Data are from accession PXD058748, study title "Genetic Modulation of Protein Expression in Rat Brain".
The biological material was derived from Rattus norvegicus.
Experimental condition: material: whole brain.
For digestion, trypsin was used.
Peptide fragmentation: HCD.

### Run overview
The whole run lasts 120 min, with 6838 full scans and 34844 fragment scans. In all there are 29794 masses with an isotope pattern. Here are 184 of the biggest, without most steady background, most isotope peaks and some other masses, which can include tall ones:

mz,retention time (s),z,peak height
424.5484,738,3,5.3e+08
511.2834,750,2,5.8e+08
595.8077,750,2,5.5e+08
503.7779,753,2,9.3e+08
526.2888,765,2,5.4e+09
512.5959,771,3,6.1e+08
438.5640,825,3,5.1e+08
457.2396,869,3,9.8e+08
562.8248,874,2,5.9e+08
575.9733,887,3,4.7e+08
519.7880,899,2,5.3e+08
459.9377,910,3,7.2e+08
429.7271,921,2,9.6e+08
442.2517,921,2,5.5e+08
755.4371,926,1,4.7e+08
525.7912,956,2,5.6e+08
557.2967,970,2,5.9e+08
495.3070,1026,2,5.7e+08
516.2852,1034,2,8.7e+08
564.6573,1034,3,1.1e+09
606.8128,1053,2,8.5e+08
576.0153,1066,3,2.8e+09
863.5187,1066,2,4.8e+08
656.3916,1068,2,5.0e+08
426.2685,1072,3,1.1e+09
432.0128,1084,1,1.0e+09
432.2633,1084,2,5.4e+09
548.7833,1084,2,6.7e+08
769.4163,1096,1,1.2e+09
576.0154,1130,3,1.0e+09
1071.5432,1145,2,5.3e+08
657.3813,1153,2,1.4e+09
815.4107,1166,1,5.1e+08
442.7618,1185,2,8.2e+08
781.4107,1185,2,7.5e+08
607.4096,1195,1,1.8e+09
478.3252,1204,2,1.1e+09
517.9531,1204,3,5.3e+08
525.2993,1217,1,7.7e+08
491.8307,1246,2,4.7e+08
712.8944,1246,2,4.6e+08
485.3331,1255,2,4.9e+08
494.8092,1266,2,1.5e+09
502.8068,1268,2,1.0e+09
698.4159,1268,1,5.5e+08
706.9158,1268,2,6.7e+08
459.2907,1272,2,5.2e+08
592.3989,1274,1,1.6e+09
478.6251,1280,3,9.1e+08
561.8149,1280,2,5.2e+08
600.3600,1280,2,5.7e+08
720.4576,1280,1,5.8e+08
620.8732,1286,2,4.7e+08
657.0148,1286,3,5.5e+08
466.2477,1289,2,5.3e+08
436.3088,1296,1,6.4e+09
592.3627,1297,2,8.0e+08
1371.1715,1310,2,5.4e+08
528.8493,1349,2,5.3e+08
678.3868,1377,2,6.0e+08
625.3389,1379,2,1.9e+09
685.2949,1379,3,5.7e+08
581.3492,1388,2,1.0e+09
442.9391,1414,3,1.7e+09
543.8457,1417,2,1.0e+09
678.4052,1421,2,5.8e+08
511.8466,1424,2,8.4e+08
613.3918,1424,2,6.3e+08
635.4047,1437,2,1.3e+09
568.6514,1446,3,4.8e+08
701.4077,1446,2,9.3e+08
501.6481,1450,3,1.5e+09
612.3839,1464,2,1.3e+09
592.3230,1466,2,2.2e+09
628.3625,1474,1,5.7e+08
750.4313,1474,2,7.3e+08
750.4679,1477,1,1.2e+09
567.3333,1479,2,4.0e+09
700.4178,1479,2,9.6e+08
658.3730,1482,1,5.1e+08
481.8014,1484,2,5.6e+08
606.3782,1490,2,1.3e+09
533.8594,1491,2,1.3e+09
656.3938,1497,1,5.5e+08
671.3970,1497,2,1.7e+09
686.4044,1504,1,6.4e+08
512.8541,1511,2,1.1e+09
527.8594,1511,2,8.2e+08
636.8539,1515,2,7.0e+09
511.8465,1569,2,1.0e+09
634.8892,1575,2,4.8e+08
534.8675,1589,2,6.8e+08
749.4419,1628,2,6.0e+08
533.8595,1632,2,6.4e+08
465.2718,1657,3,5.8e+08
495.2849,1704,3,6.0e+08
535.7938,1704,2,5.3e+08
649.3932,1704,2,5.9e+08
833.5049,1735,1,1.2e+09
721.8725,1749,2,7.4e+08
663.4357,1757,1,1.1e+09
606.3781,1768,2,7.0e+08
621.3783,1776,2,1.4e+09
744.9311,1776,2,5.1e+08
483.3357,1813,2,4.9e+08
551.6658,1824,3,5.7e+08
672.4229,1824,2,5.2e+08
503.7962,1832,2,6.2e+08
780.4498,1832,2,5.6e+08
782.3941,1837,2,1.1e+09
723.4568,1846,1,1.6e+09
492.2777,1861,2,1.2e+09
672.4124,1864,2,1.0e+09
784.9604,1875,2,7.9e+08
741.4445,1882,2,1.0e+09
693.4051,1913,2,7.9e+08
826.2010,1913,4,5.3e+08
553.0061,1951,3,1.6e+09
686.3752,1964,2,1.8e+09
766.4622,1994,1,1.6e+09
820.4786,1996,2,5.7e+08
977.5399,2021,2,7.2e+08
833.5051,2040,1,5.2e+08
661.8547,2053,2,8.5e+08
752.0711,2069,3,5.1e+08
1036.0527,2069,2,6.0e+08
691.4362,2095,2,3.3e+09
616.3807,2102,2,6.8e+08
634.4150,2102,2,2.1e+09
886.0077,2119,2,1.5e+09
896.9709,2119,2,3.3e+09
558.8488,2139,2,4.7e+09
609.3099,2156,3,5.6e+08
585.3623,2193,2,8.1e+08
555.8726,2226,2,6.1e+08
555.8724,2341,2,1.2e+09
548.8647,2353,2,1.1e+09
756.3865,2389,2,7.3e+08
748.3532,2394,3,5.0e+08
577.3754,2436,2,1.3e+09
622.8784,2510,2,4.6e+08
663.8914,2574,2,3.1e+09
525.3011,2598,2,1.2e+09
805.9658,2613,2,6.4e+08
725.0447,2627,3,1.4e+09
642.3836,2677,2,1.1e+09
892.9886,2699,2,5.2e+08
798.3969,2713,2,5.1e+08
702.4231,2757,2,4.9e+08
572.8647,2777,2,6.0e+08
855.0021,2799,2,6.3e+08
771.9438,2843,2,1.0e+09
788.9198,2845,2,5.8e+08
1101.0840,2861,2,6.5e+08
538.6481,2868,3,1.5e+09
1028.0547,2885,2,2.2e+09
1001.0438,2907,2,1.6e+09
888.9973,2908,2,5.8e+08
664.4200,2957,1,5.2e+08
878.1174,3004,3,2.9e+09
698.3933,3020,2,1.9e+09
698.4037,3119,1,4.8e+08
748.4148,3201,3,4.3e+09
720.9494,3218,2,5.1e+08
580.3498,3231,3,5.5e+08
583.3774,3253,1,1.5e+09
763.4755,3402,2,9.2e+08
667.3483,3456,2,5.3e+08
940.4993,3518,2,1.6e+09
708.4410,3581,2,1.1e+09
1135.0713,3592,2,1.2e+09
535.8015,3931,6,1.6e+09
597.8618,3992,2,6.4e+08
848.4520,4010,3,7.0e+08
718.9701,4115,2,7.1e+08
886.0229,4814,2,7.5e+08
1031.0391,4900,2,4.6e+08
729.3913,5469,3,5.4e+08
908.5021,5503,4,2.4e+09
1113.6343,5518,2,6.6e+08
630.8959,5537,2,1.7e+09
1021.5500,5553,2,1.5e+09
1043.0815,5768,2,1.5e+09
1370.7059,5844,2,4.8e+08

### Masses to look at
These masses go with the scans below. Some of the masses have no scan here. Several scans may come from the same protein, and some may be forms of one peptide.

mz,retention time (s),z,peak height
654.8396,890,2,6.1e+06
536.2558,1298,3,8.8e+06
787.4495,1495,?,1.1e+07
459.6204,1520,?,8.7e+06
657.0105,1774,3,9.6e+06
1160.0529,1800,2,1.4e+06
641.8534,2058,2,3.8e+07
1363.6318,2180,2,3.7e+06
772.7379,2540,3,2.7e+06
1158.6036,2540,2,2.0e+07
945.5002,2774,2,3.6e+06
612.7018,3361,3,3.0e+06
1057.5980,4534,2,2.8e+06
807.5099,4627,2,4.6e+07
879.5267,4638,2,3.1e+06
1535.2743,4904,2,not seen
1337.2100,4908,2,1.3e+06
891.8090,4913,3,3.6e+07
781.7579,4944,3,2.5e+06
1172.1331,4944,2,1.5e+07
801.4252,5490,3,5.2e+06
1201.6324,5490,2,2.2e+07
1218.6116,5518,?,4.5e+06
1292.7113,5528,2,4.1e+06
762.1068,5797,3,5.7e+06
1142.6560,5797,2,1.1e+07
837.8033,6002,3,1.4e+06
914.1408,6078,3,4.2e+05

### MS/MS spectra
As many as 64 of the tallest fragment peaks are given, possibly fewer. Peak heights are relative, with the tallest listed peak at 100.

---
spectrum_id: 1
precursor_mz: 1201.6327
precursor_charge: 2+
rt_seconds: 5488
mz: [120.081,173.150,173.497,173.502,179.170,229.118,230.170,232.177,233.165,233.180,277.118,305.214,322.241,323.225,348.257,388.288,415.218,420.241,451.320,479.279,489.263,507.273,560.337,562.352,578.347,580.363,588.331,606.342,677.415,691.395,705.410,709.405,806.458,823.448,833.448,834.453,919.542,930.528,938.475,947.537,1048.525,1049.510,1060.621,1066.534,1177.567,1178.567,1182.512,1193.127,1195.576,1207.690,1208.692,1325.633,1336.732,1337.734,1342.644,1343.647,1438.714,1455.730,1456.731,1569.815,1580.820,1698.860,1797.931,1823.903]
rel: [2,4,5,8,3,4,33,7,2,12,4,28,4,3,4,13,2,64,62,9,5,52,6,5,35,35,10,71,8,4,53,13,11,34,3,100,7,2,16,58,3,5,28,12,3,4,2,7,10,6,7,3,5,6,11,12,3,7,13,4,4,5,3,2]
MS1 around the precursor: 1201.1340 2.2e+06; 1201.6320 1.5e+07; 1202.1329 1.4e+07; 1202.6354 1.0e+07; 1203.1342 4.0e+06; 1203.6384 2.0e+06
Ion assignments:
  451.320 y1+ +K(tmtpro)
  580.363 y2+ +E
  709.405 y3+ +E
  823.448 y4+ +N
  938.475 y5+ +D
  1066.534 y6+ +Q
  1195.576 y7+ +E
  1342.644 y8+ +F
  1455.730 y9+ +L
  420.241 b1+ +(tmtpro)-D
  507.273 b2+ +S
  606.342 b3+ +V
  705.410 b4+ +V
  834.453 b5+ +E
  947.537 b6+ +I
  1060.621 b7+ +L
  1207.690 b8+ +F
  1336.732 b9+ +E
  562.352 y2-H2O+
  691.395 y3-H2O+
  1048.525 y6-H2O+
  1049.510 y6-NH3+
  1177.567 y7-H2O+
  1438.714 y9-NH3+
  489.263 b2-H2O+
  588.331 b3-H2O+
  479.279 a2+
  578.347 a3+
  677.415 a4+
  806.458 a5+
  919.542 a6+
  1193.127 precursor-NH3++
  229.118 int(VE)
  277.118 int(FE)
  415.218 int(SVVE)
  120.081 F immonium
  305.214 tag ion
  1208.692 b8+ isotope
  1337.734 b9+ isotope
  1343.647 y8+ isotope
Match: (tmtpro)-DSVVEILFEQDNEEK(tmtpro)
Match probability: 0.99
From: Actin related protein 10 (Actr10, A0A8I6A8R4)

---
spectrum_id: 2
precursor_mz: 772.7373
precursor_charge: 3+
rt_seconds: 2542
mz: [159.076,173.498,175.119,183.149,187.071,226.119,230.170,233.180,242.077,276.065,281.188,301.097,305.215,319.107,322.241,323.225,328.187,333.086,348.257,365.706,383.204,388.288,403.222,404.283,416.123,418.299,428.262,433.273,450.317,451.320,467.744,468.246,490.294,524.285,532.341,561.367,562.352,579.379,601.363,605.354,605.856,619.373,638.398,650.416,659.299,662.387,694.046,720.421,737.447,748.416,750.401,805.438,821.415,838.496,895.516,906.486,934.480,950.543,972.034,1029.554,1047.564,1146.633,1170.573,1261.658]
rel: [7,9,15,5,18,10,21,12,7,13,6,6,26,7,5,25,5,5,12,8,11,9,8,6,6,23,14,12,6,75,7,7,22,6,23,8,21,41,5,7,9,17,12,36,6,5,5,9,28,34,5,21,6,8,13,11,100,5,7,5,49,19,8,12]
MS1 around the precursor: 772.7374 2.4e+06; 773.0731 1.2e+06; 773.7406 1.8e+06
Ion assignments:
  451.320 y1+ +K(tmtpro)
  579.379 y2+ +Q
  650.416 y3+ +A
  737.447 y4+ +S
  838.496 y5+ +T
  895.516 y6+ +G
  1170.573 y8+ +DC(cam)
  418.299 b1+ +(tmtpro)-L
  532.341 b2+ +N
  619.373 b3+ +S
  748.416 b4+ +E
  805.438 b5+ +G
  934.480 b6+ +E
  1047.564 b7+ +L
  1146.633 b8+ +V
  1261.658 b9+ +D
  561.367 y2-H2O+
  562.352 y2-NH3+
  720.421 y4-NH3+
  601.363 b3-H2O+
  1029.554 b7-H2O+
  906.486 a6+
  159.076 int(GT)
  187.071 int(EG)
  276.065 int(DC(cam))
  301.097 int(C(cam)GT-H2O)
  319.107 int(C(cam)GT)
  328.187 int(LVD)
  333.086 int(DC(cam)G)
  305.215 tag ion
Match: (tmtpro)-LNSEGELVDC(cam)GTSAQK(tmtpro)
Match probability: 0.99
From: Sepiapterin reductase (Spr, P18297)

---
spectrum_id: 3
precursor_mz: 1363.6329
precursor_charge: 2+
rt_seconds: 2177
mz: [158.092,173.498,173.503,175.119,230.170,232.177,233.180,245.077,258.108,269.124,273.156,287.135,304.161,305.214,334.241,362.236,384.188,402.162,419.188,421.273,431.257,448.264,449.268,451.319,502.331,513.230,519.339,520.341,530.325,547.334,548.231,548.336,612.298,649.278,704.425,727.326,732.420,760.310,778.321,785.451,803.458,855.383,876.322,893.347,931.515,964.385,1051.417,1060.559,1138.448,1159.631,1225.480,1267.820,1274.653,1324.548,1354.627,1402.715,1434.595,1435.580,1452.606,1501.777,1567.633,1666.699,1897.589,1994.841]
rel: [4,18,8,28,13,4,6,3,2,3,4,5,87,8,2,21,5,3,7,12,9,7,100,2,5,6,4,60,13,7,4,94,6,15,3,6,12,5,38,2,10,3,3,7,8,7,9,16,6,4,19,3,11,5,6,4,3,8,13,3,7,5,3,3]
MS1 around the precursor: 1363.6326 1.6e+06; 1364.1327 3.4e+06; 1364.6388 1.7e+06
Ion assignments:
  175.119 y1+ +R
  304.161 y2+ +E
  419.188 y3+ +D
  548.231 y4+ +E
  649.278 y5+ +T
  778.321 y6+ +E
  893.347 y7+ +D
  964.385 y8+ +A
  1051.417 y9+ +S
  1138.448 y10+ +S
  1225.480 y11+ +S
  1324.548 y12+ +V
  1452.606 y13+ +Q
  1567.633 y14+ +D
  1666.699 y15+ +V
  1994.841 y18+ +AQE
  362.236 b1+ +(tmtpro)-G
  449.268 b2+ +S
  548.336 b3+ +V
  732.420 b5+ +PS
  803.458 b6+ +A
  931.515 b7+ +Q
  1060.559 b8+ +E
  1159.631 b9+ +V
  1274.653 b10+ +D
  1402.715 b11+ +Q
  1501.777 b12+ +V
  158.092 y1-NH3+
  287.135 y2-NH3+
  402.162 y3-NH3+
  760.310 y6-H2O+
  876.322 y7-NH3+
  1434.595 y13-H2O+
  1435.580 y13-NH3+
  431.257 b2-H2O+
  530.325 b3-H2O+
  785.451 b6-H2O+
  334.241 a1+
  421.273 a2+
  520.341 a3+
  704.425 a5+
  1354.627 precursor-H2O++
  245.077 int(DE)
  258.108 int(QE)
  384.188 int(PSAQ)
  513.230 int(PSAQE)
  612.298 int(PSAQEV)
  305.214 tag ion
Match: (tmtpro)-GSVPSAQEVDQVSSSADETEDER
Match probability: 0.99
From: BTB/POZ domain-containing protein 8 (Btbd8, D4A0X3)

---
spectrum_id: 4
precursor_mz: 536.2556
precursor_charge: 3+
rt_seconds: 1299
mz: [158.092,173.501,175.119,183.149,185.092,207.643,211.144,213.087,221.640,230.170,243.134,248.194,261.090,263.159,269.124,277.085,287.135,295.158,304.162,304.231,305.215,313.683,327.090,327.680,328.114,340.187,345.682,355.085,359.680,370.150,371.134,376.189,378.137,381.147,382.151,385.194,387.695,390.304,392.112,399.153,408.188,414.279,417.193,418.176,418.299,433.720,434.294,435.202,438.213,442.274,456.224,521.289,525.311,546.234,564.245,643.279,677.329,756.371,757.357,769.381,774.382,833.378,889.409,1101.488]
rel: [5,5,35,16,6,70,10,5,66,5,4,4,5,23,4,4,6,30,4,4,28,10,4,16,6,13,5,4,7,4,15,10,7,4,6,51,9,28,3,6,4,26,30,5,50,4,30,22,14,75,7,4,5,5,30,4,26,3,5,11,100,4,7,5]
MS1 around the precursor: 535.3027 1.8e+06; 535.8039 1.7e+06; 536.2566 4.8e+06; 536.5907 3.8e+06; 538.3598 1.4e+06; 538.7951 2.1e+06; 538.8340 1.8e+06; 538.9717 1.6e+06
Ion assignments:
  175.119 y1+ +R
  304.162 y2+ +E
  435.202 y3+ +M
  564.245 y4+ +E
  677.329 y5+ +L
  774.382 y6+ +P
  387.695 y6++
  889.409 y7+ +D
  442.274 b1+ +(tmtpro)-H
  221.640 b1++
  295.158 b2++ +M(ox)
  359.680 b3++ +E
  833.378 b4+ +D
  417.193 b4++
  158.092 y1-NH3+
  287.135 y2-NH3+
  418.176 y3-NH3+
  546.234 y4-H2O+
  756.371 y6-H2O+
  757.357 y6-NH3+
  1101.488 y9-CH4SO+
  525.311 b2-CH4SO+
  769.381 b4-CH4SO+
  408.188 b4-H2O++
  414.279 a1+
  183.149 int(PL-CO)
  185.092 int(DP-CO)
  211.144 int(PL)
  213.087 int(DP)
  243.134 int(LE)
  261.090 int(EM)
  277.085 int(M(ox)E)
  340.187 int(PLE)
  392.112 int(M(ox)ED)
  305.215 tag ion
Match: (tmtpro)-HM(ox)EDPLEMER
Match probability: 0.99
From: Cytoglobin (Cygb, Q921A4)

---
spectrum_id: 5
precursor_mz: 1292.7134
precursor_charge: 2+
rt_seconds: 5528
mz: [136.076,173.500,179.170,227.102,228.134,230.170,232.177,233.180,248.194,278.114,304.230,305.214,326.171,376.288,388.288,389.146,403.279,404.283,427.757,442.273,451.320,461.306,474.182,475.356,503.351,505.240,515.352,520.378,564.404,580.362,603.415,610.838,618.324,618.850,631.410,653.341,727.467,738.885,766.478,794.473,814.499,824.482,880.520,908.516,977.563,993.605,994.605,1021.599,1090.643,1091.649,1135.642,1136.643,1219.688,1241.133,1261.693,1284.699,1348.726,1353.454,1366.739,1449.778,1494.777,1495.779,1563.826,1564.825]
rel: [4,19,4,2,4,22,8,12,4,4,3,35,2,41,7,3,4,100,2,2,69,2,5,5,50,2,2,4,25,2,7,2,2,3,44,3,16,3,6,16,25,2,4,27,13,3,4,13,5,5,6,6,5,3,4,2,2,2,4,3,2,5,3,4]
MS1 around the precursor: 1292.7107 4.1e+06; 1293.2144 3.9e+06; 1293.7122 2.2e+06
Ion assignments:
  451.320 y1+ +K(tmtpro)
  564.404 y2+ +L
  727.467 y3+ +Y
  814.499 y4+ +S
  977.563 y5+ +Y
  1090.643 y6+ +L
  1219.688 y7+ +E
  1348.726 y8+ +E
  1449.778 y9+ +T
  1563.826 y10+ +N
  404.283 b1+ +(tmtpro)-V
  503.351 b2+ +V
  631.410 b3+ +Q
  794.473 b4+ +Y
  908.516 b5+ +N
  1021.599 b6+ +I
  1135.642 b7+ +N
  1494.777 b10+ +TEE
  376.288 a1+
  475.356 a2+
  603.415 a3+
  766.478 a4+
  880.520 a5+
  993.605 a6+
  228.134 int(VQ)
  278.114 int(YN)
  474.182 int(NTEE)
  505.240 int(VQYN)
  136.076 Y immonium
  305.214 tag ion
  1091.649 y6+ isotope
  1136.643 b7+ isotope
  1564.825 y10+ isotope
Match: (tmtpro)-VVQYNINTEELYSYLK(tmtpro)
Match probability: 0.99
From: Actin related protein 10 (Actr10, A0A8I6A8R4)

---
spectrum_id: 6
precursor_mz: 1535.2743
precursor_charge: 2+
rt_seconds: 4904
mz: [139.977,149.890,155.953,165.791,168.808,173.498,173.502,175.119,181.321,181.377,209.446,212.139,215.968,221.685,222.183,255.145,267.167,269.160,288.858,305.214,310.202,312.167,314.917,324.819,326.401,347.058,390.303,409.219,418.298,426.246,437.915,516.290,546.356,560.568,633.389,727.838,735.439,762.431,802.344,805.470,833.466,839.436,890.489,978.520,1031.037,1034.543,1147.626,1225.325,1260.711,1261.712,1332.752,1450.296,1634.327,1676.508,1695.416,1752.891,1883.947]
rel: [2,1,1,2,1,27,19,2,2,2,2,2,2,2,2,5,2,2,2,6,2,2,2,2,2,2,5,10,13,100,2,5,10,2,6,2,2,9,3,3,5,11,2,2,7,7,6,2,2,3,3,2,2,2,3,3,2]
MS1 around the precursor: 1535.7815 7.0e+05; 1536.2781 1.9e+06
Ion assignments:
  175.119 y1+ +R
  426.246 y4+ +PGP
  839.436 y8+
  418.298 b1+ +(tmtpro)-L
  546.356 b2+ +Q
  633.389 b3+ +S
  762.431 b4+ +E
  833.466 b5+ +A
  890.489 b6+ +G
  1034.543 b8+ +SG
  1147.626 b9+ +I
  1260.711 b10+ +L
  255.145 y2-NH3+
  312.167 y3-NH3+
  409.219 y4-NH3+
  390.303 a1+
  805.470 a5+
  305.214 tag ion
  1261.712 b10+ isotope
Match: (tmtpro)-LQSEAGSGILAPAGMGLEEDGLQDPGPR
Match probability: 0.90
From: Rab11 family-interacting protein 5 (Rab11fip5, A0A0G2K1W1)

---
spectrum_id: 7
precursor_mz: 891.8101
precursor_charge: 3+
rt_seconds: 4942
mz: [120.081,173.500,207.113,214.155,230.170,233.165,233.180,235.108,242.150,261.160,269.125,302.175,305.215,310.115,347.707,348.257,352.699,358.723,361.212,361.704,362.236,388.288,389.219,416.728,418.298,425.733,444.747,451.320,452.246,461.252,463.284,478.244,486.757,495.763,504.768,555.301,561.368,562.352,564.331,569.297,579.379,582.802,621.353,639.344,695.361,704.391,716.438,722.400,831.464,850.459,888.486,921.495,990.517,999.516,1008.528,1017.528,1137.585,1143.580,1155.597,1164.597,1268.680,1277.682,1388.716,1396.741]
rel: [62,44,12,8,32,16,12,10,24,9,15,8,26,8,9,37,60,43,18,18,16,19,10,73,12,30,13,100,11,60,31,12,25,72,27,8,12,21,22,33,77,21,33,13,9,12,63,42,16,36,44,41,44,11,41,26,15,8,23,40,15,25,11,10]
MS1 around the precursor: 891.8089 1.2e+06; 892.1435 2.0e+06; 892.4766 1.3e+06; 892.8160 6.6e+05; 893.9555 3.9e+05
Ion assignments:
  451.320 y1+ +K(tmtpro)
  579.379 y2+ +Q
  716.438 y3+ +H
  358.723 y3++
  831.464 y4+ +D
  888.486 y5+ +G
  444.747 y5++
  1017.528 y6+ +E
  1164.597 y7+ +F
  582.802 y7++
  1277.682 y8+ +L
  639.344 y8++
  362.236 b1+ +(tmtpro)-G
  463.284 b2+ +T
  564.331 b3+ +T
  621.353 b4+ +G
  722.400 b5+ +T
  850.459 b6+ +Q
  921.495 b7+ +A
  1008.528 b8+ +S
  1155.597 b9+ +F
  1268.680 b10+ +L
  1396.741 b11+ +Q
  561.368 y2-H2O+
  562.352 y2-NH3+
  999.516 y6-H2O+
  1388.716 y9-NH3+
  704.391 b5-H2O+
  990.517 b8-H2O+
  1137.585 b9-H2O+
  207.113 int(SF-CO)
  214.155 int(LQ-CO)
  233.165 int(FL-CO)
  235.108 int(SF)
  242.150 int(LQ)
  261.160 int(FL)
  310.115 int(GDH)
  389.219 int(FLQ)
  120.081 F immonium
  305.215 tag ion
Match: (tmtpro)-GTTGTQASFLQLFEGDHQK(tmtpro)
Match probability: 0.99
From: Adenylosuccinate lyase (Adsl, A6HSY1)

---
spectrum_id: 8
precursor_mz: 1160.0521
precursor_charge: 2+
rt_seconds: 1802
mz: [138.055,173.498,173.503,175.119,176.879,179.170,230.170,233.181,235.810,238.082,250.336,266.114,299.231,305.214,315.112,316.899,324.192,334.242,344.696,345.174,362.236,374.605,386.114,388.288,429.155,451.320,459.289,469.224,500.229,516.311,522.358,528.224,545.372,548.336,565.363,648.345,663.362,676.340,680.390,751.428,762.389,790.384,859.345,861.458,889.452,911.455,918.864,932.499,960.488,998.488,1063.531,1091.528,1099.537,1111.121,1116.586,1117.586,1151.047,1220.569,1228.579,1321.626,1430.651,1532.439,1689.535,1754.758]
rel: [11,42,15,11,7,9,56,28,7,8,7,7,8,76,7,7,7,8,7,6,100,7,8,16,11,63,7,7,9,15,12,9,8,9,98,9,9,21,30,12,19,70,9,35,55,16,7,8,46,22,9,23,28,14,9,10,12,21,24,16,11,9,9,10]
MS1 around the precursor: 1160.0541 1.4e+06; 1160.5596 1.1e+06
Ion assignments:
  451.320 y1+ +K(tmtpro)
  565.363 y2+ +N
  680.390 y3+ +D
  751.428 y4+ +A
  911.455 y5+ +C(cam)
  998.488 y6+ +S
  1099.537 y7+ +T
  1228.579 y8+ +E
  1430.651 y10+ +AM
  362.236 b1+ +(tmtpro)-G
  459.289 b2+ +P
  516.311 b3+ +G
  676.340 b4+ +C(cam)
  790.384 b5+ +N
  889.452 b6+ +V
  960.488 b7+ +A
  1091.528 b8+ +M
  1220.569 b9+ +E
  1321.626 b10+ +T
  1754.758 b14+
  548.336 y2-NH3+
  663.362 y3-NH3+
  334.242 a1+
  648.345 a4+
  762.389 a5+
  861.458 a6+
  932.499 a7+
  1063.531 a8+
  1151.047 precursor-H2O++
  315.112 int(PGC(cam))
  429.155 int(PGC(cam)N)
  528.224 int(PGC(cam)NV)
  305.214 tag ion
Match: (tmtpro)-GPGC(cam)NVAMETSC(cam)ADNK(tmtpro)
Match probability: 0.99
From: Teneurin-2 (Tenm2, Q9R1K2)

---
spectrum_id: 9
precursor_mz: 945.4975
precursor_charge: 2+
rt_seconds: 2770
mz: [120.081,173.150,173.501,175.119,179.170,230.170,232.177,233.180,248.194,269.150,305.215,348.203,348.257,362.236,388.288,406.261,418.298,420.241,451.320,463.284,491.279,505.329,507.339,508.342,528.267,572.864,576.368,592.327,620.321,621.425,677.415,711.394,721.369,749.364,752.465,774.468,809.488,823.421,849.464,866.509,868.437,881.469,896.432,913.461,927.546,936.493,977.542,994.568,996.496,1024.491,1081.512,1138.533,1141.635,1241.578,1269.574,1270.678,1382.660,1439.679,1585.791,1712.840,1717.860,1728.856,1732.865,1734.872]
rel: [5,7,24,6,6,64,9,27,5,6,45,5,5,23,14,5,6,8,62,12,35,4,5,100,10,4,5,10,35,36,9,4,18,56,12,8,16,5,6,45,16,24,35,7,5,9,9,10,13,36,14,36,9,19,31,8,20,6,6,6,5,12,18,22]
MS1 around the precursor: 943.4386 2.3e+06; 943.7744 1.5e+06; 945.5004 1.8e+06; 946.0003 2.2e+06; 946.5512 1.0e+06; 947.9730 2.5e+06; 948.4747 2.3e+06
Ion assignments:
  451.320 y1+ +K(tmtpro)
  508.342 y2+ +G
  621.425 y3+ +I
  752.465 y4+ +M
  809.488 y5+ +G
  866.509 y6+ +G
  994.568 y7+ +Q
  1141.635 y8+ +F
  1270.678 y9+ +E
  362.236 b1+ +(tmtpro)-G
  491.279 b2+ +E
  620.321 b3+ +E
  749.364 b4+ +E
  896.432 b5+ +F
  1024.491 b6+ +Q
  1081.512 b7+ +G
  1138.533 b8+ +G
  1269.574 b9+ +M
  1382.660 b10+ +I
  1439.679 b11+ +G
  977.542 y7-NH3+
  463.284 a2+
  592.327 a3+
  721.369 a4+
  868.437 a5+
  996.496 a6+
  1241.578 a9+
  936.493 precursor-H2O++
  120.081 F immonium
  305.215 tag ion
Match: (tmtpro)-GEEEFQGGMIGK(tmtpro)
Match probability: 0.99
From: Protocadherin Fat 2 (Fat2, O88277)

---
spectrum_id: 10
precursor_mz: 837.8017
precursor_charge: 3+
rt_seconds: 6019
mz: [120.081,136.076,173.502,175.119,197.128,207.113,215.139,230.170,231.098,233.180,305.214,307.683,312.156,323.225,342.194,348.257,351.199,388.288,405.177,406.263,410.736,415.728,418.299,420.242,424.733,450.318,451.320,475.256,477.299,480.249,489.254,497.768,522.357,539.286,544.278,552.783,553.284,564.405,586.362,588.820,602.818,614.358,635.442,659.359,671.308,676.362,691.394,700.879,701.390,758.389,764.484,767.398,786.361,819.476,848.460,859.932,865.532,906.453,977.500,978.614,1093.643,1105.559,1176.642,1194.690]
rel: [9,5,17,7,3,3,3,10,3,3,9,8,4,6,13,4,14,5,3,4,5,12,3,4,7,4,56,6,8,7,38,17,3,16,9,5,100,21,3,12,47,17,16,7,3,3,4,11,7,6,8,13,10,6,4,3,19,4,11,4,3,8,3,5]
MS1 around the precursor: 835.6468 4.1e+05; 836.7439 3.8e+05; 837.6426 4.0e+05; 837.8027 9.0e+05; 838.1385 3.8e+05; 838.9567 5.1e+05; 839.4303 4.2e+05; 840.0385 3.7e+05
Ion assignments:
  451.320 y1+ +K(tmtpro)
  564.405 y2+ +I
  635.442 y3+ +A
  764.484 y4+ +E
  865.532 y5+ +T
  978.614 y6+ +I
  1093.643 y7+ +D
  1194.690 y8+ +T
  406.263 b1+ +(tmtpro)-T
  477.299 b2+ +A
  614.358 b3+ +H
  307.683 b3++
  701.390 b4+ +S
  351.199 b4++
  848.460 b5+ +F
  424.733 b5++
  977.500 b6+ +E
  489.254 b6++
  1105.559 b7+ +Q
  553.284 b7++
  602.818 b8++ +V
  659.359 b9++ +L
  767.398 b11++ +TD
  342.194 b4-H2O++
  415.728 b5-H2O++
  480.249 b6-H2O++
  544.278 b7-H2O++
  700.879 b10-H2O++
  758.389 b11-H2O++
  586.362 a3+
  197.128 int(LT-H2O)
  215.139 int(LT)
  231.098 int(TE)
  405.177 int(FEQ)
  120.081 F immonium
  305.214 tag ion
Match: (tmtpro)-TAHSFEQVLTDITEAIK(tmtpro)
Match probability: 0.99
From: Serine/threonine-protein kinase DCLK2 (Dclk2, Q5MPA9) (or a close relative)

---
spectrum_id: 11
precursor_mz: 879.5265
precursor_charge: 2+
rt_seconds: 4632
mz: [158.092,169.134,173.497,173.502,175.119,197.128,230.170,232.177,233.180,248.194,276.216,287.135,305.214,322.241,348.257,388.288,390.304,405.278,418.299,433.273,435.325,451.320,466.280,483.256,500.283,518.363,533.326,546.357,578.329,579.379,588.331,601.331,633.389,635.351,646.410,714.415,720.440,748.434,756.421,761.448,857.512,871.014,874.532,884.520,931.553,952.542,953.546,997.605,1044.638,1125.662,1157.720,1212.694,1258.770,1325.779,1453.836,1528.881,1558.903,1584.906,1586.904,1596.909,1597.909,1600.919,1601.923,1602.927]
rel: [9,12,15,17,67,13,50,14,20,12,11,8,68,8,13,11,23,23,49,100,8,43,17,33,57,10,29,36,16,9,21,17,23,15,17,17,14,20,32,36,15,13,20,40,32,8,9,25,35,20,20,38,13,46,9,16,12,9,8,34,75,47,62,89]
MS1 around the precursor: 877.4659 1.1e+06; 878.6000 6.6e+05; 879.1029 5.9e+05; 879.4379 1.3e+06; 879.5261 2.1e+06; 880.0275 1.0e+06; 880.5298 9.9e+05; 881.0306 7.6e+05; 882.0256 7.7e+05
Ion assignments:
  175.119 y1+ +R
  500.283 y4+ +PVE
  601.331 y5+ +T
  714.415 y6+ +L
  884.520 y8+ +GL
  997.605 y9+ +L
  1125.662 y10+ +Q
  1212.694 y11+ +S
  1325.779 y12+ +L
  433.273 b1+ +(tmtpro)-Q
  546.357 b2+ +L
  633.389 b3+ +S
  761.448 b4+ +Q
  874.532 b5+ +L
  931.553 b6+ +G
  1044.638 b7+ +L
  1157.720 b8+ +L
  1258.770 b9+ +T
  158.092 y1-NH3+
  287.135 y2-NH3+
  483.256 y4-NH3+
  857.512 b5-NH3+
  405.278 a1+
  518.363 a2+
  871.014 precursor-NH3++
  169.134 int(PV-CO)
  197.128 int(PV)
  305.214 tag ion
Match: (tmtpro)-QLSQLGLLTPVER
Match probability: 0.99
From: DENN domain containing 4C (Dennd4c, A0ABK0L1E9)

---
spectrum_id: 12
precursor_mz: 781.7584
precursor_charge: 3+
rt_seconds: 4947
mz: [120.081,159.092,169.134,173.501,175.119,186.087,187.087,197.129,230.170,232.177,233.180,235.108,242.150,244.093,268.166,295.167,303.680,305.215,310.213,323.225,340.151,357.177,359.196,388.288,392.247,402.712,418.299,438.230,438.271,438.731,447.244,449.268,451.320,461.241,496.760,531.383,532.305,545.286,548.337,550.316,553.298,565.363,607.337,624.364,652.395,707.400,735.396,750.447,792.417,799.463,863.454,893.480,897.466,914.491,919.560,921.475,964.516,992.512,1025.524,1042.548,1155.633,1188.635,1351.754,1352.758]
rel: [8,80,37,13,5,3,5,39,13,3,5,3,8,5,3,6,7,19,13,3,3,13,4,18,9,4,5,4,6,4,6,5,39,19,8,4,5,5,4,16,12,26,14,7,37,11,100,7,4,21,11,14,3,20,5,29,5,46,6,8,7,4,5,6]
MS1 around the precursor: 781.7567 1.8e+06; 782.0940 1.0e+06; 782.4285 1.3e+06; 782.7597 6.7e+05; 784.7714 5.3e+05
Ion assignments:
  451.320 y1+ +K(tmtpro)
  565.363 y2+ +N
  652.395 y3+ +S
  799.463 y4+ +F
  914.491 y5+ +D
  1042.548 y6+ +Q
  1155.633 y7+ +L
  1351.754 y9+ +PV
  392.247 b1+ +(tmtpro)-S
  449.268 b2+ +G
  550.316 b3+ +T
  607.337 b4+ +G
  735.396 b5+ +Q
  921.475 b6+ +W
  992.512 b7+ +A
  1188.635 b9+ +PV
  548.337 y2-NH3+
  1025.524 y6-NH3+
  532.305 b3-H2O+
  707.400 a5+
  893.480 a6+
  964.516 a7+
  169.134 int(PV-CO)
  186.087 int(GQ)
  197.129 int(PV)
  235.108 int(FS)
  242.150 int(LQ)
  244.093 int(QD)
  268.166 int(APV)
  310.213 int(PVL)
  357.177 int(LQD)
  438.271 int(PVLQ)
  553.298 int(PVLQD)
  120.081 F immonium
  159.092 W immonium
  305.215 tag ion
  1352.758 y9+ isotope
Match: (tmtpro)-SGTGQWAPVLQDFSNK(tmtpro)
Match probability: 0.99
From: Integrin alpha FG-GAP repeat containing 1 (Itfg1, A6KDC8)

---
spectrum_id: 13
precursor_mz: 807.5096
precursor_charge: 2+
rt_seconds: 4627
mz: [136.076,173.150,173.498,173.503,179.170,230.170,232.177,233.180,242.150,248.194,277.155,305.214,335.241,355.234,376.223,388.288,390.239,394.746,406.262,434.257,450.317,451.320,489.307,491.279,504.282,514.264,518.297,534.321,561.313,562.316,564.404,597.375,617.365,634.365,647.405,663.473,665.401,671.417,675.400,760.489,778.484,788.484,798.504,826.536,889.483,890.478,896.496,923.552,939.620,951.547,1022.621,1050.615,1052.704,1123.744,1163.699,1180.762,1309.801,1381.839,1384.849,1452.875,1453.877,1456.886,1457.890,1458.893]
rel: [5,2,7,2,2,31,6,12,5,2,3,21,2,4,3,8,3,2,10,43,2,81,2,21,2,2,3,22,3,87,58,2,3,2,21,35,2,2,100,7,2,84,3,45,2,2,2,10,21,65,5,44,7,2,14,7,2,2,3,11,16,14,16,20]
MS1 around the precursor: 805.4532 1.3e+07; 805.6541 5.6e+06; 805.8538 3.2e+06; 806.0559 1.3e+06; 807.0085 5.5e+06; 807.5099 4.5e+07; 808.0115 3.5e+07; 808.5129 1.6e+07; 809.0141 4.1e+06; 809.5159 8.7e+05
Ion assignments:
  451.320 y1+ +K(tmtpro)
  564.404 y2+ +I
  663.473 y3+ +V
  826.536 y4+ +Y
  939.620 y5+ +I
  1052.704 y6+ +I
  1123.744 y7+ +A
  1180.762 y8+ +G
  434.257 b1+ +(tmtpro)-E
  491.279 b2+ +G
  562.316 b3+ +A
  675.400 b4+ +I
  788.484 b5+ +I
  951.547 b6+ +Y
  1050.615 b7+ +V
  1163.699 b8+ +I
  406.262 a1+
  534.321 a3+
  647.405 a4+
  760.489 a5+
  923.552 a6+
  1022.621 a7+
  798.504 precursor-H2O++
  242.150 int(GAI)
  277.155 int(IY)
  355.234 int(GAII)
  376.223 int(IYV)
  390.239 int(IIY)
  489.307 int(IIYV)
  136.076 Y immonium
  305.214 tag ion
Match: (tmtpro)-EGAIIYVIK(tmtpro)
Match probability: 0.99
From: Abl interactor 1 (Abi1, Q9QZM5)

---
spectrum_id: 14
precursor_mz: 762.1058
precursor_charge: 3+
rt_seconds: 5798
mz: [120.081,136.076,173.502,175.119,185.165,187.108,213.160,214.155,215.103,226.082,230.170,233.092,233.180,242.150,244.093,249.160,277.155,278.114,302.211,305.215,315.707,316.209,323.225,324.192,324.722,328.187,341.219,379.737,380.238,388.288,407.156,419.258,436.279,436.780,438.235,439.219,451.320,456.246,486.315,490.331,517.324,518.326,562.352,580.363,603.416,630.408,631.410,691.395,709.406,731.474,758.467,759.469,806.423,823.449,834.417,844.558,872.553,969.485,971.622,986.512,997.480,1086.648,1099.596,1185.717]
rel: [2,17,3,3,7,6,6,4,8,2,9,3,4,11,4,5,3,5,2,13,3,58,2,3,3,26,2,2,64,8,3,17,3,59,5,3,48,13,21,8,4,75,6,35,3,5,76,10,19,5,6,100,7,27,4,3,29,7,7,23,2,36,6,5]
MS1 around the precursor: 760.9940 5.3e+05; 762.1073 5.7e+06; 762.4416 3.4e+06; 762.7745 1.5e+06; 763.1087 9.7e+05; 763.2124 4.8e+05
Ion assignments:
  451.320 y1+ +K(tmtpro)
  580.363 y2+ +E
  709.406 y3+ +E
  823.449 y4+ +N
  986.512 y5+ +Y
  1099.596 y6+ +L
  419.258 b1+ +(tmtpro)-N
  518.326 b2+ +V
  631.410 b3+ +I
  759.469 b4+ +Q
  872.553 b5+ +L
  971.622 b6+ +V
  1086.648 b7+ +D
  1185.717 b8+ +V
  562.352 y2-H2O+
  691.395 y3-H2O+
  806.423 y4-NH3+
  969.485 y5-NH3+
  490.331 a2+
  603.416 a3+
  731.474 a4+
  844.558 a5+
  185.165 int(VI-CO)
  187.108 int(VD-CO)
  213.160 int(VI)
  214.155 int(IQ-CO)
  215.103 int(VD)
  226.082 int(NE-H2O)
  242.150 int(IQ)
  244.093 int(NE)
  249.160 int(LY-CO)
  277.155 int(LY)
  278.114 int(YN)
  328.187 int(LVD)
  341.219 int(VIQ)
  407.156 int(YNE)
  456.246 int(QLVD)
  136.076 Y immonium
  305.215 tag ion
Match: (tmtpro)-NVIQLVDVLYNEEK(tmtpro)
Match probability: 0.99
From: Serine/threonine-protein kinase STK11 (Stk11, D4AE59)

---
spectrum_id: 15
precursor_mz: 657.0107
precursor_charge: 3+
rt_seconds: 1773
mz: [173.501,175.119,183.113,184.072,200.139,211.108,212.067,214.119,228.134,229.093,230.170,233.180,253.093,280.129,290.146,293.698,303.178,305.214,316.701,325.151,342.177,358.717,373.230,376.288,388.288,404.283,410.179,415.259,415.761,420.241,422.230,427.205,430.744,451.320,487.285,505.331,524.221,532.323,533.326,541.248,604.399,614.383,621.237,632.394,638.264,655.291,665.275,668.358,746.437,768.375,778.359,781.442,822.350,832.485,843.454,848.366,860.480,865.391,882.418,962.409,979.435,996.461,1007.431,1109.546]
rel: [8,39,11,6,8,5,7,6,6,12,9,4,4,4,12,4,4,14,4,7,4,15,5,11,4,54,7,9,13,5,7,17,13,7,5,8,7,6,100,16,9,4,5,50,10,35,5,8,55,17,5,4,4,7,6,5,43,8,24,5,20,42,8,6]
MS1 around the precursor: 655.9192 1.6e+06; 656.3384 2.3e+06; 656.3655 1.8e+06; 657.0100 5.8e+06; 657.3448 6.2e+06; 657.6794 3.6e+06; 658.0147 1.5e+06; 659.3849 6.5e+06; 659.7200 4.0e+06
Ion assignments:
  175.119 y1+ +R
  290.146 y2+ +D
  427.205 y3+ +H
  541.248 y4+ +N
  655.291 y5+ +N
  768.375 y6+ +L
  882.418 y7+ +N
  996.461 y8+ +N
  1109.546 y9+ +L
  404.283 b1+ +(tmtpro)-V
  533.326 b2+ +E
  632.394 b3+ +V
  746.437 b4+ +N
  860.480 b5+ +N
  410.179 y3-NH3+
  524.221 y4-NH3+
  638.264 y5-NH3+
  865.391 y7-NH3+
  979.435 y8-NH3+
  614.383 b3-H2O+
  843.454 b5-NH3+
  376.288 a1+
  505.331 a2+
  604.399 a3+
  832.485 a5+
  200.139 int(NL-CO)
  214.119 int(VN)
  228.134 int(NL)
  229.093 int(NN)
  253.093 int(HD)
  342.177 int(NNL)
  305.214 tag ion
Match: (tmtpro)-VEVNNLNNLNNHDR
Match probability: 0.99
From: Eukaryotic translation initiation factor 4E binding protein 2 (Eif4ebp2, A0A8I6A0I3)

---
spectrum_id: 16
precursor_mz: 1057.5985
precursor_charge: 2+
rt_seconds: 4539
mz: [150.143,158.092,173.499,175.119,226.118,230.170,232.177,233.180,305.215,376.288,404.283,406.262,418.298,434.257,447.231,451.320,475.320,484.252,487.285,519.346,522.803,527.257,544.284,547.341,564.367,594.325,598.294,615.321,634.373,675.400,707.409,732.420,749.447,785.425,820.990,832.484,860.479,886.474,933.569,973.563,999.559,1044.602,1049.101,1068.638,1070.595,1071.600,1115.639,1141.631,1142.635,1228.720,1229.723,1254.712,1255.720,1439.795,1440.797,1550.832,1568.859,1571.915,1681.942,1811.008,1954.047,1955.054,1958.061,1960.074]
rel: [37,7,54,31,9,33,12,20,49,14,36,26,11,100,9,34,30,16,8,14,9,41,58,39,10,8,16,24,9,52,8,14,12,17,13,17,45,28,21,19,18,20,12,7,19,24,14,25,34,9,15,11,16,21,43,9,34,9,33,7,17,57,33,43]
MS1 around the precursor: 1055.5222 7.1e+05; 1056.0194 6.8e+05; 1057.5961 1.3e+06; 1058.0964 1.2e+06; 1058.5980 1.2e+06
Ion assignments:
  175.119 y1+ +R
  447.231 y4+ +GSQ
  544.284 y5+ +P
  615.321 y6+ +A
  785.425 y8+ +GI
  886.474 y9+ +T
  999.559 y10+ +I
  1070.595 y11+ +A
  1141.631 y12+ +A
  1254.712 y13+ +I
  1439.795 y15+ +GQ
  434.257 b1+ +(tmtpro)-E
  547.341 b2+ +L
  675.400 b3+ +Q
  732.420 b4+ +G
  860.479 b5+ +Q
  973.563 b6+ +I
  1044.602 b7+ +A
  1115.639 b8+ +A
  1228.720 b9+ +I
  158.092 y1-NH3+
  527.257 y5-NH3+
  598.294 y6-NH3+
  1550.832 y16-NH3+
  406.262 a1+
  519.346 a2+
  832.484 a5+
  226.118 int(APG)
  305.215 tag ion
  1071.600 y11+ isotope
  1142.635 y12+ isotope
  1255.720 y13+ isotope
Match: (tmtpro)-ELQGQIAAITGIAPGSQR
Match probability: 0.99
From: Ubiquitin thioesterase OTU1 (Yod1, Q32Q05)

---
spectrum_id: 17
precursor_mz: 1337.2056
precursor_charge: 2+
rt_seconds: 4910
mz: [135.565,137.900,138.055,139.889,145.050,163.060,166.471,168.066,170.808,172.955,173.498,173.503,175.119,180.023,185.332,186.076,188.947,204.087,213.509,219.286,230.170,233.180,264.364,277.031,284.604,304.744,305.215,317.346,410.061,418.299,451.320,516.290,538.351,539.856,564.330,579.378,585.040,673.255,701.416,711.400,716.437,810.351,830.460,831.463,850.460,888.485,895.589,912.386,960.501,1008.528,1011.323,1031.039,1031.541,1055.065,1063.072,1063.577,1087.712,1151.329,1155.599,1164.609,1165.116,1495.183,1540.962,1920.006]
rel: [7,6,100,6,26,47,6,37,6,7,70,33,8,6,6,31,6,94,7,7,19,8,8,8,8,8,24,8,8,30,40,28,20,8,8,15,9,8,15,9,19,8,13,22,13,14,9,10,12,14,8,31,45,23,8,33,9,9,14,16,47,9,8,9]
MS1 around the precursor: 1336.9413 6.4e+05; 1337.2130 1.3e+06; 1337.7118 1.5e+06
The same neutral mass as scan 7, at another charge. Shared peaks include that scan's b6+, b8+, b9+, y1+, y2+, y3+, y4+ and y5+.
Ion assignments:
  451.320 y1+ +K(tmtpro)
  579.378 y2+ +Q
  716.437 y3+ +H
  831.463 y4+ +D
  888.485 y5+ +G
  564.330 b3+ +(tmtpro)-GTT
  850.460 b6+ +GTQ
  1008.528 b8+ +AS
  1155.599 b9+ +F
  305.215 tag ion
Match: (tmtpro)-GTTGTQASFLQLFEGDHQK(tmtpro)
Match probability: 0.90
From: Adenylosuccinate lyase (Adsl, A6HSY1)

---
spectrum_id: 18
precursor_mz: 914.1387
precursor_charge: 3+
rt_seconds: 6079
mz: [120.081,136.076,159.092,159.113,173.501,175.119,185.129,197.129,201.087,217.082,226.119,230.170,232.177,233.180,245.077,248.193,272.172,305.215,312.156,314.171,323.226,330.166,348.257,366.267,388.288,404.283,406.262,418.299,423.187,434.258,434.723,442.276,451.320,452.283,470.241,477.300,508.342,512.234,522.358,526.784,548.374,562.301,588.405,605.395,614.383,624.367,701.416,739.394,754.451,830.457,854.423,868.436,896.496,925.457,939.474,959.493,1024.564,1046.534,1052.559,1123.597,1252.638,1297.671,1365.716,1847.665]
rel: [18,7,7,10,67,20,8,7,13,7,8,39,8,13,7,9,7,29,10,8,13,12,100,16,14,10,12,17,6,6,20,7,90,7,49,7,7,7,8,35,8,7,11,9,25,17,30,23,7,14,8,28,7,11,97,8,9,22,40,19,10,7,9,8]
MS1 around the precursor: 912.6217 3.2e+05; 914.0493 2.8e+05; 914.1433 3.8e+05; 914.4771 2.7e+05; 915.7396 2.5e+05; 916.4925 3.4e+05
Ion assignments:
  451.320 y1+ +K(tmtpro)
  614.383 y2+ +Y
  701.416 y3+ +S
  830.457 y4+ +E
  959.493 y5+ +E
  1046.534 y6+ +S
  406.262 b1+ +(tmtpro)-T
  477.300 b2+ +A
  624.367 b3+ +F
  739.394 b4+ +D
  868.436 b5+ +E
  939.474 b6+ +A
  1052.559 b7+ +I
  1123.597 b8+ +A
  1252.638 b9+ +E
  1365.716 b10+ +L
  1024.564 a7+
  185.129 int(AI)
  201.087 int(EA)
  217.082 int(DT)
  245.077 int(DE)
  312.156 int(LDT-H2O)
  314.171 int(EAI)
  330.166 int(LDT)
  120.081 F immonium
  136.076 Y immonium
  305.215 tag ion
Match: (tmtpro)-TAFDEAIAELDTLSEESYK(tmtpro)
Match probability: 0.99
From: 14-3-3 protein zeta/delta (Ywhaz, P63102)

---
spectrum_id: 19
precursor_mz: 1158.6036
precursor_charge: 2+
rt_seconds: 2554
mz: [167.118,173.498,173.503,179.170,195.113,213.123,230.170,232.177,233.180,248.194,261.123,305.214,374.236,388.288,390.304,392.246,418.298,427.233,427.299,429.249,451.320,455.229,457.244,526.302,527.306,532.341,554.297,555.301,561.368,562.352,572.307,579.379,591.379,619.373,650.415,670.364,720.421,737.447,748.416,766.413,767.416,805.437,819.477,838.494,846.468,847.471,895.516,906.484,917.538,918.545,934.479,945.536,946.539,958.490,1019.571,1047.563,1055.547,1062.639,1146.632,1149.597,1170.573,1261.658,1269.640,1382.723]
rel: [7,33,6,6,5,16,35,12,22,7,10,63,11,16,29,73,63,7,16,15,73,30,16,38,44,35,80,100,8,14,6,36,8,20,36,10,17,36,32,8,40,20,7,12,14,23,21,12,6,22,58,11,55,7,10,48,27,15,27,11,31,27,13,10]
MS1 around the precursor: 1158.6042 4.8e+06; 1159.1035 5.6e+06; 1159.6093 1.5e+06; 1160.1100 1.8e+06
The same neutral mass as scan 2, in a different charge state and at about the same time. Shared peaks include that scan's b9+, y1+, y2+, y3+, y4+, y5+, y6+ and y8+.
Ion assignments:
  451.320 y1+ +K(tmtpro)
  579.379 y2+ +Q
  650.415 y3+ +A
  737.447 y4+ +S
  838.494 y5+ +T
  895.516 y6+ +G
  1055.547 y7+ +C(cam)
  1170.573 y8+ +D
  1269.640 y9+ +V
  1382.723 y10+ +L
  418.298 b1+ +(tmtpro)-L
  532.341 b2+ +N
  619.373 b3+ +S
  748.416 b4+ +E
  805.437 b5+ +G
  934.479 b6+ +E
  1047.563 b7+ +L
  1146.632 b8+ +V
  1261.658 b9+ +D
  561.368 y2-H2O+
  562.352 y2-NH3+
  720.421 y4-NH3+
  390.304 a1+
  591.379 a3+
  906.484 a6+
  1019.571 a7+
  1149.597 precursor-H2O++
  305.214 tag ion
Match: (tmtpro)-LNSEGELVDC(cam)GTSAQK(tmtpro)
Match probability: 0.99
From: Sepiapterin reductase (Spr, P18297)

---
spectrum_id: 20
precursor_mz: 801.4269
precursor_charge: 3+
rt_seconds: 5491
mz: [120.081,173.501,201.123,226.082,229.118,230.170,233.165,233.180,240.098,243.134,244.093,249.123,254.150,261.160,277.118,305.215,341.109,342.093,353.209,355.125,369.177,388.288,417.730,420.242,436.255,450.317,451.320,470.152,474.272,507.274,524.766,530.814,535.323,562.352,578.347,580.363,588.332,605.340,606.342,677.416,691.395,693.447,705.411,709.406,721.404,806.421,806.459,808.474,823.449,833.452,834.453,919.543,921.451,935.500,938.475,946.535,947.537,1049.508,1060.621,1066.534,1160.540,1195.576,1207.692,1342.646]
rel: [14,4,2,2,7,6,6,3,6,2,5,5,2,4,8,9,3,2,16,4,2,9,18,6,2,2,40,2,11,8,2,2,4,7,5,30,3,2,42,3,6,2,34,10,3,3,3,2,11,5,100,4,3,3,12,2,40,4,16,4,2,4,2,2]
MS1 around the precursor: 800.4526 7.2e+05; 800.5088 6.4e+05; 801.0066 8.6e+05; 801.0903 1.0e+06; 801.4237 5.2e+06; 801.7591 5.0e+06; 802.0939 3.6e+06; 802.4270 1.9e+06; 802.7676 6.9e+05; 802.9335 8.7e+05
The same neutral mass as scan 1, at another charge and at about the same time. The peaks in common include that scan's y1+, y2+, y3+, y4+, y5+, y6+, y7+ and y8+.
Ion assignments:
  451.320 y1+ +K(tmtpro)
  580.363 y2+ +E
  709.406 y3+ +E
  823.449 y4+ +N
  938.475 y5+ +D
  1066.534 y6+ +Q
  1195.576 y7+ +E
  1342.646 y8+ +F
  420.242 b1+ +(tmtpro)-D
  507.274 b2+ +S
  606.342 b3+ +V
  705.411 b4+ +V
  834.453 b5+ +E
  947.537 b6+ +I
  1060.621 b7+ +L
  1207.692 b8+ +F
  562.352 y2-H2O+
  691.395 y3-H2O+
  806.421 y4-NH3+
  921.451 y5-NH3+
  1049.508 y6-NH3+
  524.766 y6-H2O++
  588.332 b3-H2O+
  578.347 a3+
  677.416 a4+
  806.459 a5+
  919.543 a6+
  201.123 int(VE-CO)
  229.118 int(VE)
  233.165 int(LF-CO)
  243.134 int(EI)
  244.093 int(QD)
  249.123 int(FE-CO)
  261.160 int(LF)
  277.118 int(FE)
  120.081 F immonium
  305.215 tag ion
Match: (tmtpro)-DSVVEILFEQDNEEK(tmtpro)
Match probability: 0.99
From: Actin related protein 10 (Actr10, A0A8I6A8R4)

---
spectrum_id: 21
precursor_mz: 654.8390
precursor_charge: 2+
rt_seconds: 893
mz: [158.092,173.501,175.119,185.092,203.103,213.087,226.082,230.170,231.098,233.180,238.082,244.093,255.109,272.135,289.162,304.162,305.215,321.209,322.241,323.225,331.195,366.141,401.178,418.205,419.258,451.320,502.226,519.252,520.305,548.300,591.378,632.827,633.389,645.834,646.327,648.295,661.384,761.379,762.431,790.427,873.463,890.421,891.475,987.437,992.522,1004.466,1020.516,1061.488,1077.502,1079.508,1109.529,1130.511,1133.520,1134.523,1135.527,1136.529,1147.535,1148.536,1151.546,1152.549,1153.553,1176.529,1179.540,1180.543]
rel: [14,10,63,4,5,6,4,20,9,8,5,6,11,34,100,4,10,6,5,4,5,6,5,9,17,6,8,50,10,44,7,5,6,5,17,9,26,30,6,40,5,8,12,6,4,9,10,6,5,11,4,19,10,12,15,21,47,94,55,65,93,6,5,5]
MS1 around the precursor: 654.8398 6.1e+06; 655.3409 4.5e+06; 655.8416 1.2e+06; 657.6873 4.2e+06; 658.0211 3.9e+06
Ion assignments:
  175.119 y1+ +R
  289.162 y2+ +N
  418.205 y3+ +E
  519.252 y4+ +T
  648.295 y5+ +E
  761.379 y6+ +L
  890.421 y7+ +E
  419.258 b1+ +(tmtpro)-N
  548.300 b2+ +E
  661.384 b3+ +L
  790.427 b4+ +E
  891.475 b5+ +T
  1020.516 b6+ +E
  158.092 y1-NH3+
  272.135 y2-NH3+
  401.178 y3-NH3+
  502.226 y4-NH3+
  873.463 b5-H2O+
  520.305 a2+
  633.389 a3+
  762.431 a4+
  992.522 a6+
  645.834 precursor-H2O++
  646.327 precursor-NH3++
  203.103 int(ET-CO)
  213.087 int(ET-H2O)
  226.082 int(EN-H2O)
  231.098 int(ET)
  244.093 int(EN)
  305.215 tag ion
Match: (tmtpro)-NELETENR
Match probability: 0.99
From: Protein Hook homolog 3 (Hook3, A0A8I5ZWS4)

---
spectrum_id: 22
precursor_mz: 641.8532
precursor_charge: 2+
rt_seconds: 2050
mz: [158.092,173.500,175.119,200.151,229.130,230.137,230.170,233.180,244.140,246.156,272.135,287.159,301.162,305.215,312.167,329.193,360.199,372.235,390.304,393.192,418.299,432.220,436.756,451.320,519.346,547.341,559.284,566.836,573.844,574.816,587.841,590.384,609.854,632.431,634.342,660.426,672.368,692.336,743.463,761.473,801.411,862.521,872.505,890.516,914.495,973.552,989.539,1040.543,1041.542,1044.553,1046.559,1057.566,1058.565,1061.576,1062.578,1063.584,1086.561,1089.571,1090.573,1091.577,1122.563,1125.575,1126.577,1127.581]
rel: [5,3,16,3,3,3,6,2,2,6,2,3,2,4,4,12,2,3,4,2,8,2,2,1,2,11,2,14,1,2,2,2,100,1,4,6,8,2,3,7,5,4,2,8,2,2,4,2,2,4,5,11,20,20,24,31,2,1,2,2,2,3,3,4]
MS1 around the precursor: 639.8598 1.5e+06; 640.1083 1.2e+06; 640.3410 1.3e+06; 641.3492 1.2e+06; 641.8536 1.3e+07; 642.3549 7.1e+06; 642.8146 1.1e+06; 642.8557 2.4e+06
Ion assignments:
  175.119 y1+ +R
  246.156 y2+ +A
  393.192 y3+ +M(ox)
  418.299 b1+ +(tmtpro)-L
  547.341 b2+ +E
  660.426 b3+ +L
  761.473 b4+ +T
  890.516 b5+ +E
  158.092 y1-NH3+
  229.130 y2-NH3+
  329.193 y3-CH4SO+
  559.284 y5-CH4SO+
  672.368 y6-CH4SO+
  801.411 y7-CH4SO+
  743.463 b4-H2O+
  872.505 b5-H2O+
  973.552 b6-CH4SO+
  1090.573 b7-H2O+
  390.304 a1+
  519.346 a2+
  632.431 a3+
  862.521 a5+
  609.854 precursor-CH4SO++
  305.215 tag ion
  1091.577 b7-H2O+ isotope
Match: (tmtpro)-LELTEM(ox)AR
Match probability: 0.99
From: Calbindin (Calb1, P07171)

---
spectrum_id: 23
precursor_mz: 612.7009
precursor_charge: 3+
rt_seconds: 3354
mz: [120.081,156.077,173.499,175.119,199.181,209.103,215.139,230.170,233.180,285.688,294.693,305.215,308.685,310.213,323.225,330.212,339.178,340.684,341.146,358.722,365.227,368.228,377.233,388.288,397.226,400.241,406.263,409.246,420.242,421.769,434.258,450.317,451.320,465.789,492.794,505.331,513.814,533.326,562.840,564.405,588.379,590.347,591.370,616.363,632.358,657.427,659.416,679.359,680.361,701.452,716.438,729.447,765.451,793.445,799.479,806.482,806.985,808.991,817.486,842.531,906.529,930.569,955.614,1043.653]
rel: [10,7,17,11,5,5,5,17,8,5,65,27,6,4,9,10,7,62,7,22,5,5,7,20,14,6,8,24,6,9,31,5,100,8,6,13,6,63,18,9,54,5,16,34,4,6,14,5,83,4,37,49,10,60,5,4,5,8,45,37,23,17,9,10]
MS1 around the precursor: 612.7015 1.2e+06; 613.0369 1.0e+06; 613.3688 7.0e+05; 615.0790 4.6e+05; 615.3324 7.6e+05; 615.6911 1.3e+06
Ion assignments:
  451.320 y1+ +K(tmtpro)
  588.379 y2+ +H
  294.693 y2++
  659.416 y3+ +A
  330.212 y3++
  716.438 y4+ +G
  358.722 y4++
  817.486 y5+ +T
  409.246 y5++
  930.569 y6+ +I
  465.789 y6++
  1043.653 y7+ +L
  434.258 b1+ +(tmtpro)-E
  533.326 b2+ +V
  680.361 b3+ +M(ox)
  793.445 b4+ +I
  906.529 b5+ +L
  799.479 y5-H2O+
  400.241 y5-H2O++
  513.814 y7-NH3++
  616.363 b3-CH4SO+
  729.447 b4-CH4SO+
  842.531 b5-CH4SO+
  955.614 b6-CH4SO+
  406.263 a1+
  505.331 a2+
  765.451 a4+
  591.370 precursor-CH4SO+++
  209.103 int(AH)
  215.139 int(IT)
  305.215 tag ion
Match: (tmtpro)-EVM(ox)ILITGAHK(tmtpro)
Match probability: 0.99
From: Glucosamine-6-phosphate isomerase (Gnpda1, A0A8I6AB87)

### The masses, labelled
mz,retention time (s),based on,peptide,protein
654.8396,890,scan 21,(tmtpro)-NELETENR,Hook3
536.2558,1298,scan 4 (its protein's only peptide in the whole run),(tmtpro)-HM(ox)EDPLEMER,Cygb (rests on one peptide)
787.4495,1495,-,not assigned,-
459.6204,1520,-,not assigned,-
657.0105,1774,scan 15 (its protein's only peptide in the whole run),(tmtpro)-VEVNNLNNLNNHDR,Eif4ebp2 (rests on one peptide)
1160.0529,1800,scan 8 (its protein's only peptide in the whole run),(tmtpro)-GPGC(cam)NVAMETSC(cam)ADNK(tmtpro),Tenm2 (rests on one peptide)
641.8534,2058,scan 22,(tmtpro)-LELTEM(ox)AR,Calb1
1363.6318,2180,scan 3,(tmtpro)-GSVPSAQEVDQVSSSADETEDER,Btbd8
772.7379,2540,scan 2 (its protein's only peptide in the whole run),(tmtpro)-LNSEGELVDC(cam)GTSAQK(tmtpro),Spr (rests on one peptide)
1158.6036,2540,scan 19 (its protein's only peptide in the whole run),(tmtpro)-LNSEGELVDC(cam)GTSAQK(tmtpro),Spr (rests on one peptide)
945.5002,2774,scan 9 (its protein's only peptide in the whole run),(tmtpro)-GEEEFQGGMIGK(tmtpro),Fat2 (rests on one peptide)
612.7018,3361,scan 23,(tmtpro)-EVM(ox)ILITGAHK(tmtpro),Gnpda1
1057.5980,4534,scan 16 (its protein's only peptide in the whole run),(tmtpro)-ELQGQIAAITGIAPGSQR,Yod1 (rests on one peptide)
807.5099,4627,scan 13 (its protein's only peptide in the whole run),(tmtpro)-EGAIIYVIK(tmtpro),Abi1 (rests on one peptide)
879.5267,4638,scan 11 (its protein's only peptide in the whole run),(tmtpro)-QLSQLGLLTPVER,Dennd4c (rests on one peptide)
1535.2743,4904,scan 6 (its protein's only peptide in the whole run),(tmtpro)-LQSEAGSGILAPAGMGLEEDGLQDPGPR,Rab11fip5 (rests on one peptide)
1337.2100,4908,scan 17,(tmtpro)-GTTGTQASFLQLFEGDHQK(tmtpro),Adsl
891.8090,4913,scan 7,(tmtpro)-GTTGTQASFLQLFEGDHQK(tmtpro),Adsl
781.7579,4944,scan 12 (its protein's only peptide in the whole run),(tmtpro)-SGTGQWAPVLQDFSNK(tmtpro),Itfg1 (rests on one peptide)
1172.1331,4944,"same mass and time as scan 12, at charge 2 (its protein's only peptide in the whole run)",(tmtpro)-SGTGQWAPVLQDFSNK(tmtpro),Itfg1 (rests on one peptide)
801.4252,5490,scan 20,(tmtpro)-DSVVEILFEQDNEEK(tmtpro),Actr10
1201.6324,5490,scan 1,(tmtpro)-DSVVEILFEQDNEEK(tmtpro),Actr10
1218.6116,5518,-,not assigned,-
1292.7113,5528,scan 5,(tmtpro)-VVQYNINTEELYSYLK(tmtpro),Actr10
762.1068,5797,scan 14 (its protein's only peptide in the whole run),(tmtpro)-NVIQLVDVLYNEEK(tmtpro),Stk11 (rests on one peptide)
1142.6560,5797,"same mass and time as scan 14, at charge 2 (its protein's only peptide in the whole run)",(tmtpro)-NVIQLVDVLYNEEK(tmtpro),Stk11 (rests on one peptide)
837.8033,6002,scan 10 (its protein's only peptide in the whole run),(tmtpro)-TAHSFEQVLTDITEAIK(tmtpro),Dclk2 (or a close relative) (rests on one peptide)
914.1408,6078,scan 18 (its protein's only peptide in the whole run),(tmtpro)-TAFDEAIAELDTLSEESYK(tmtpro),Ywhaz (rests on one peptide)

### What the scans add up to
- Scans 1, 5 and 20: 2 peptides of Actin related protein 10 (Actr10, A0A8I6A8R4). These scans cover residues 54-69 and 326-340 of its 479 residues.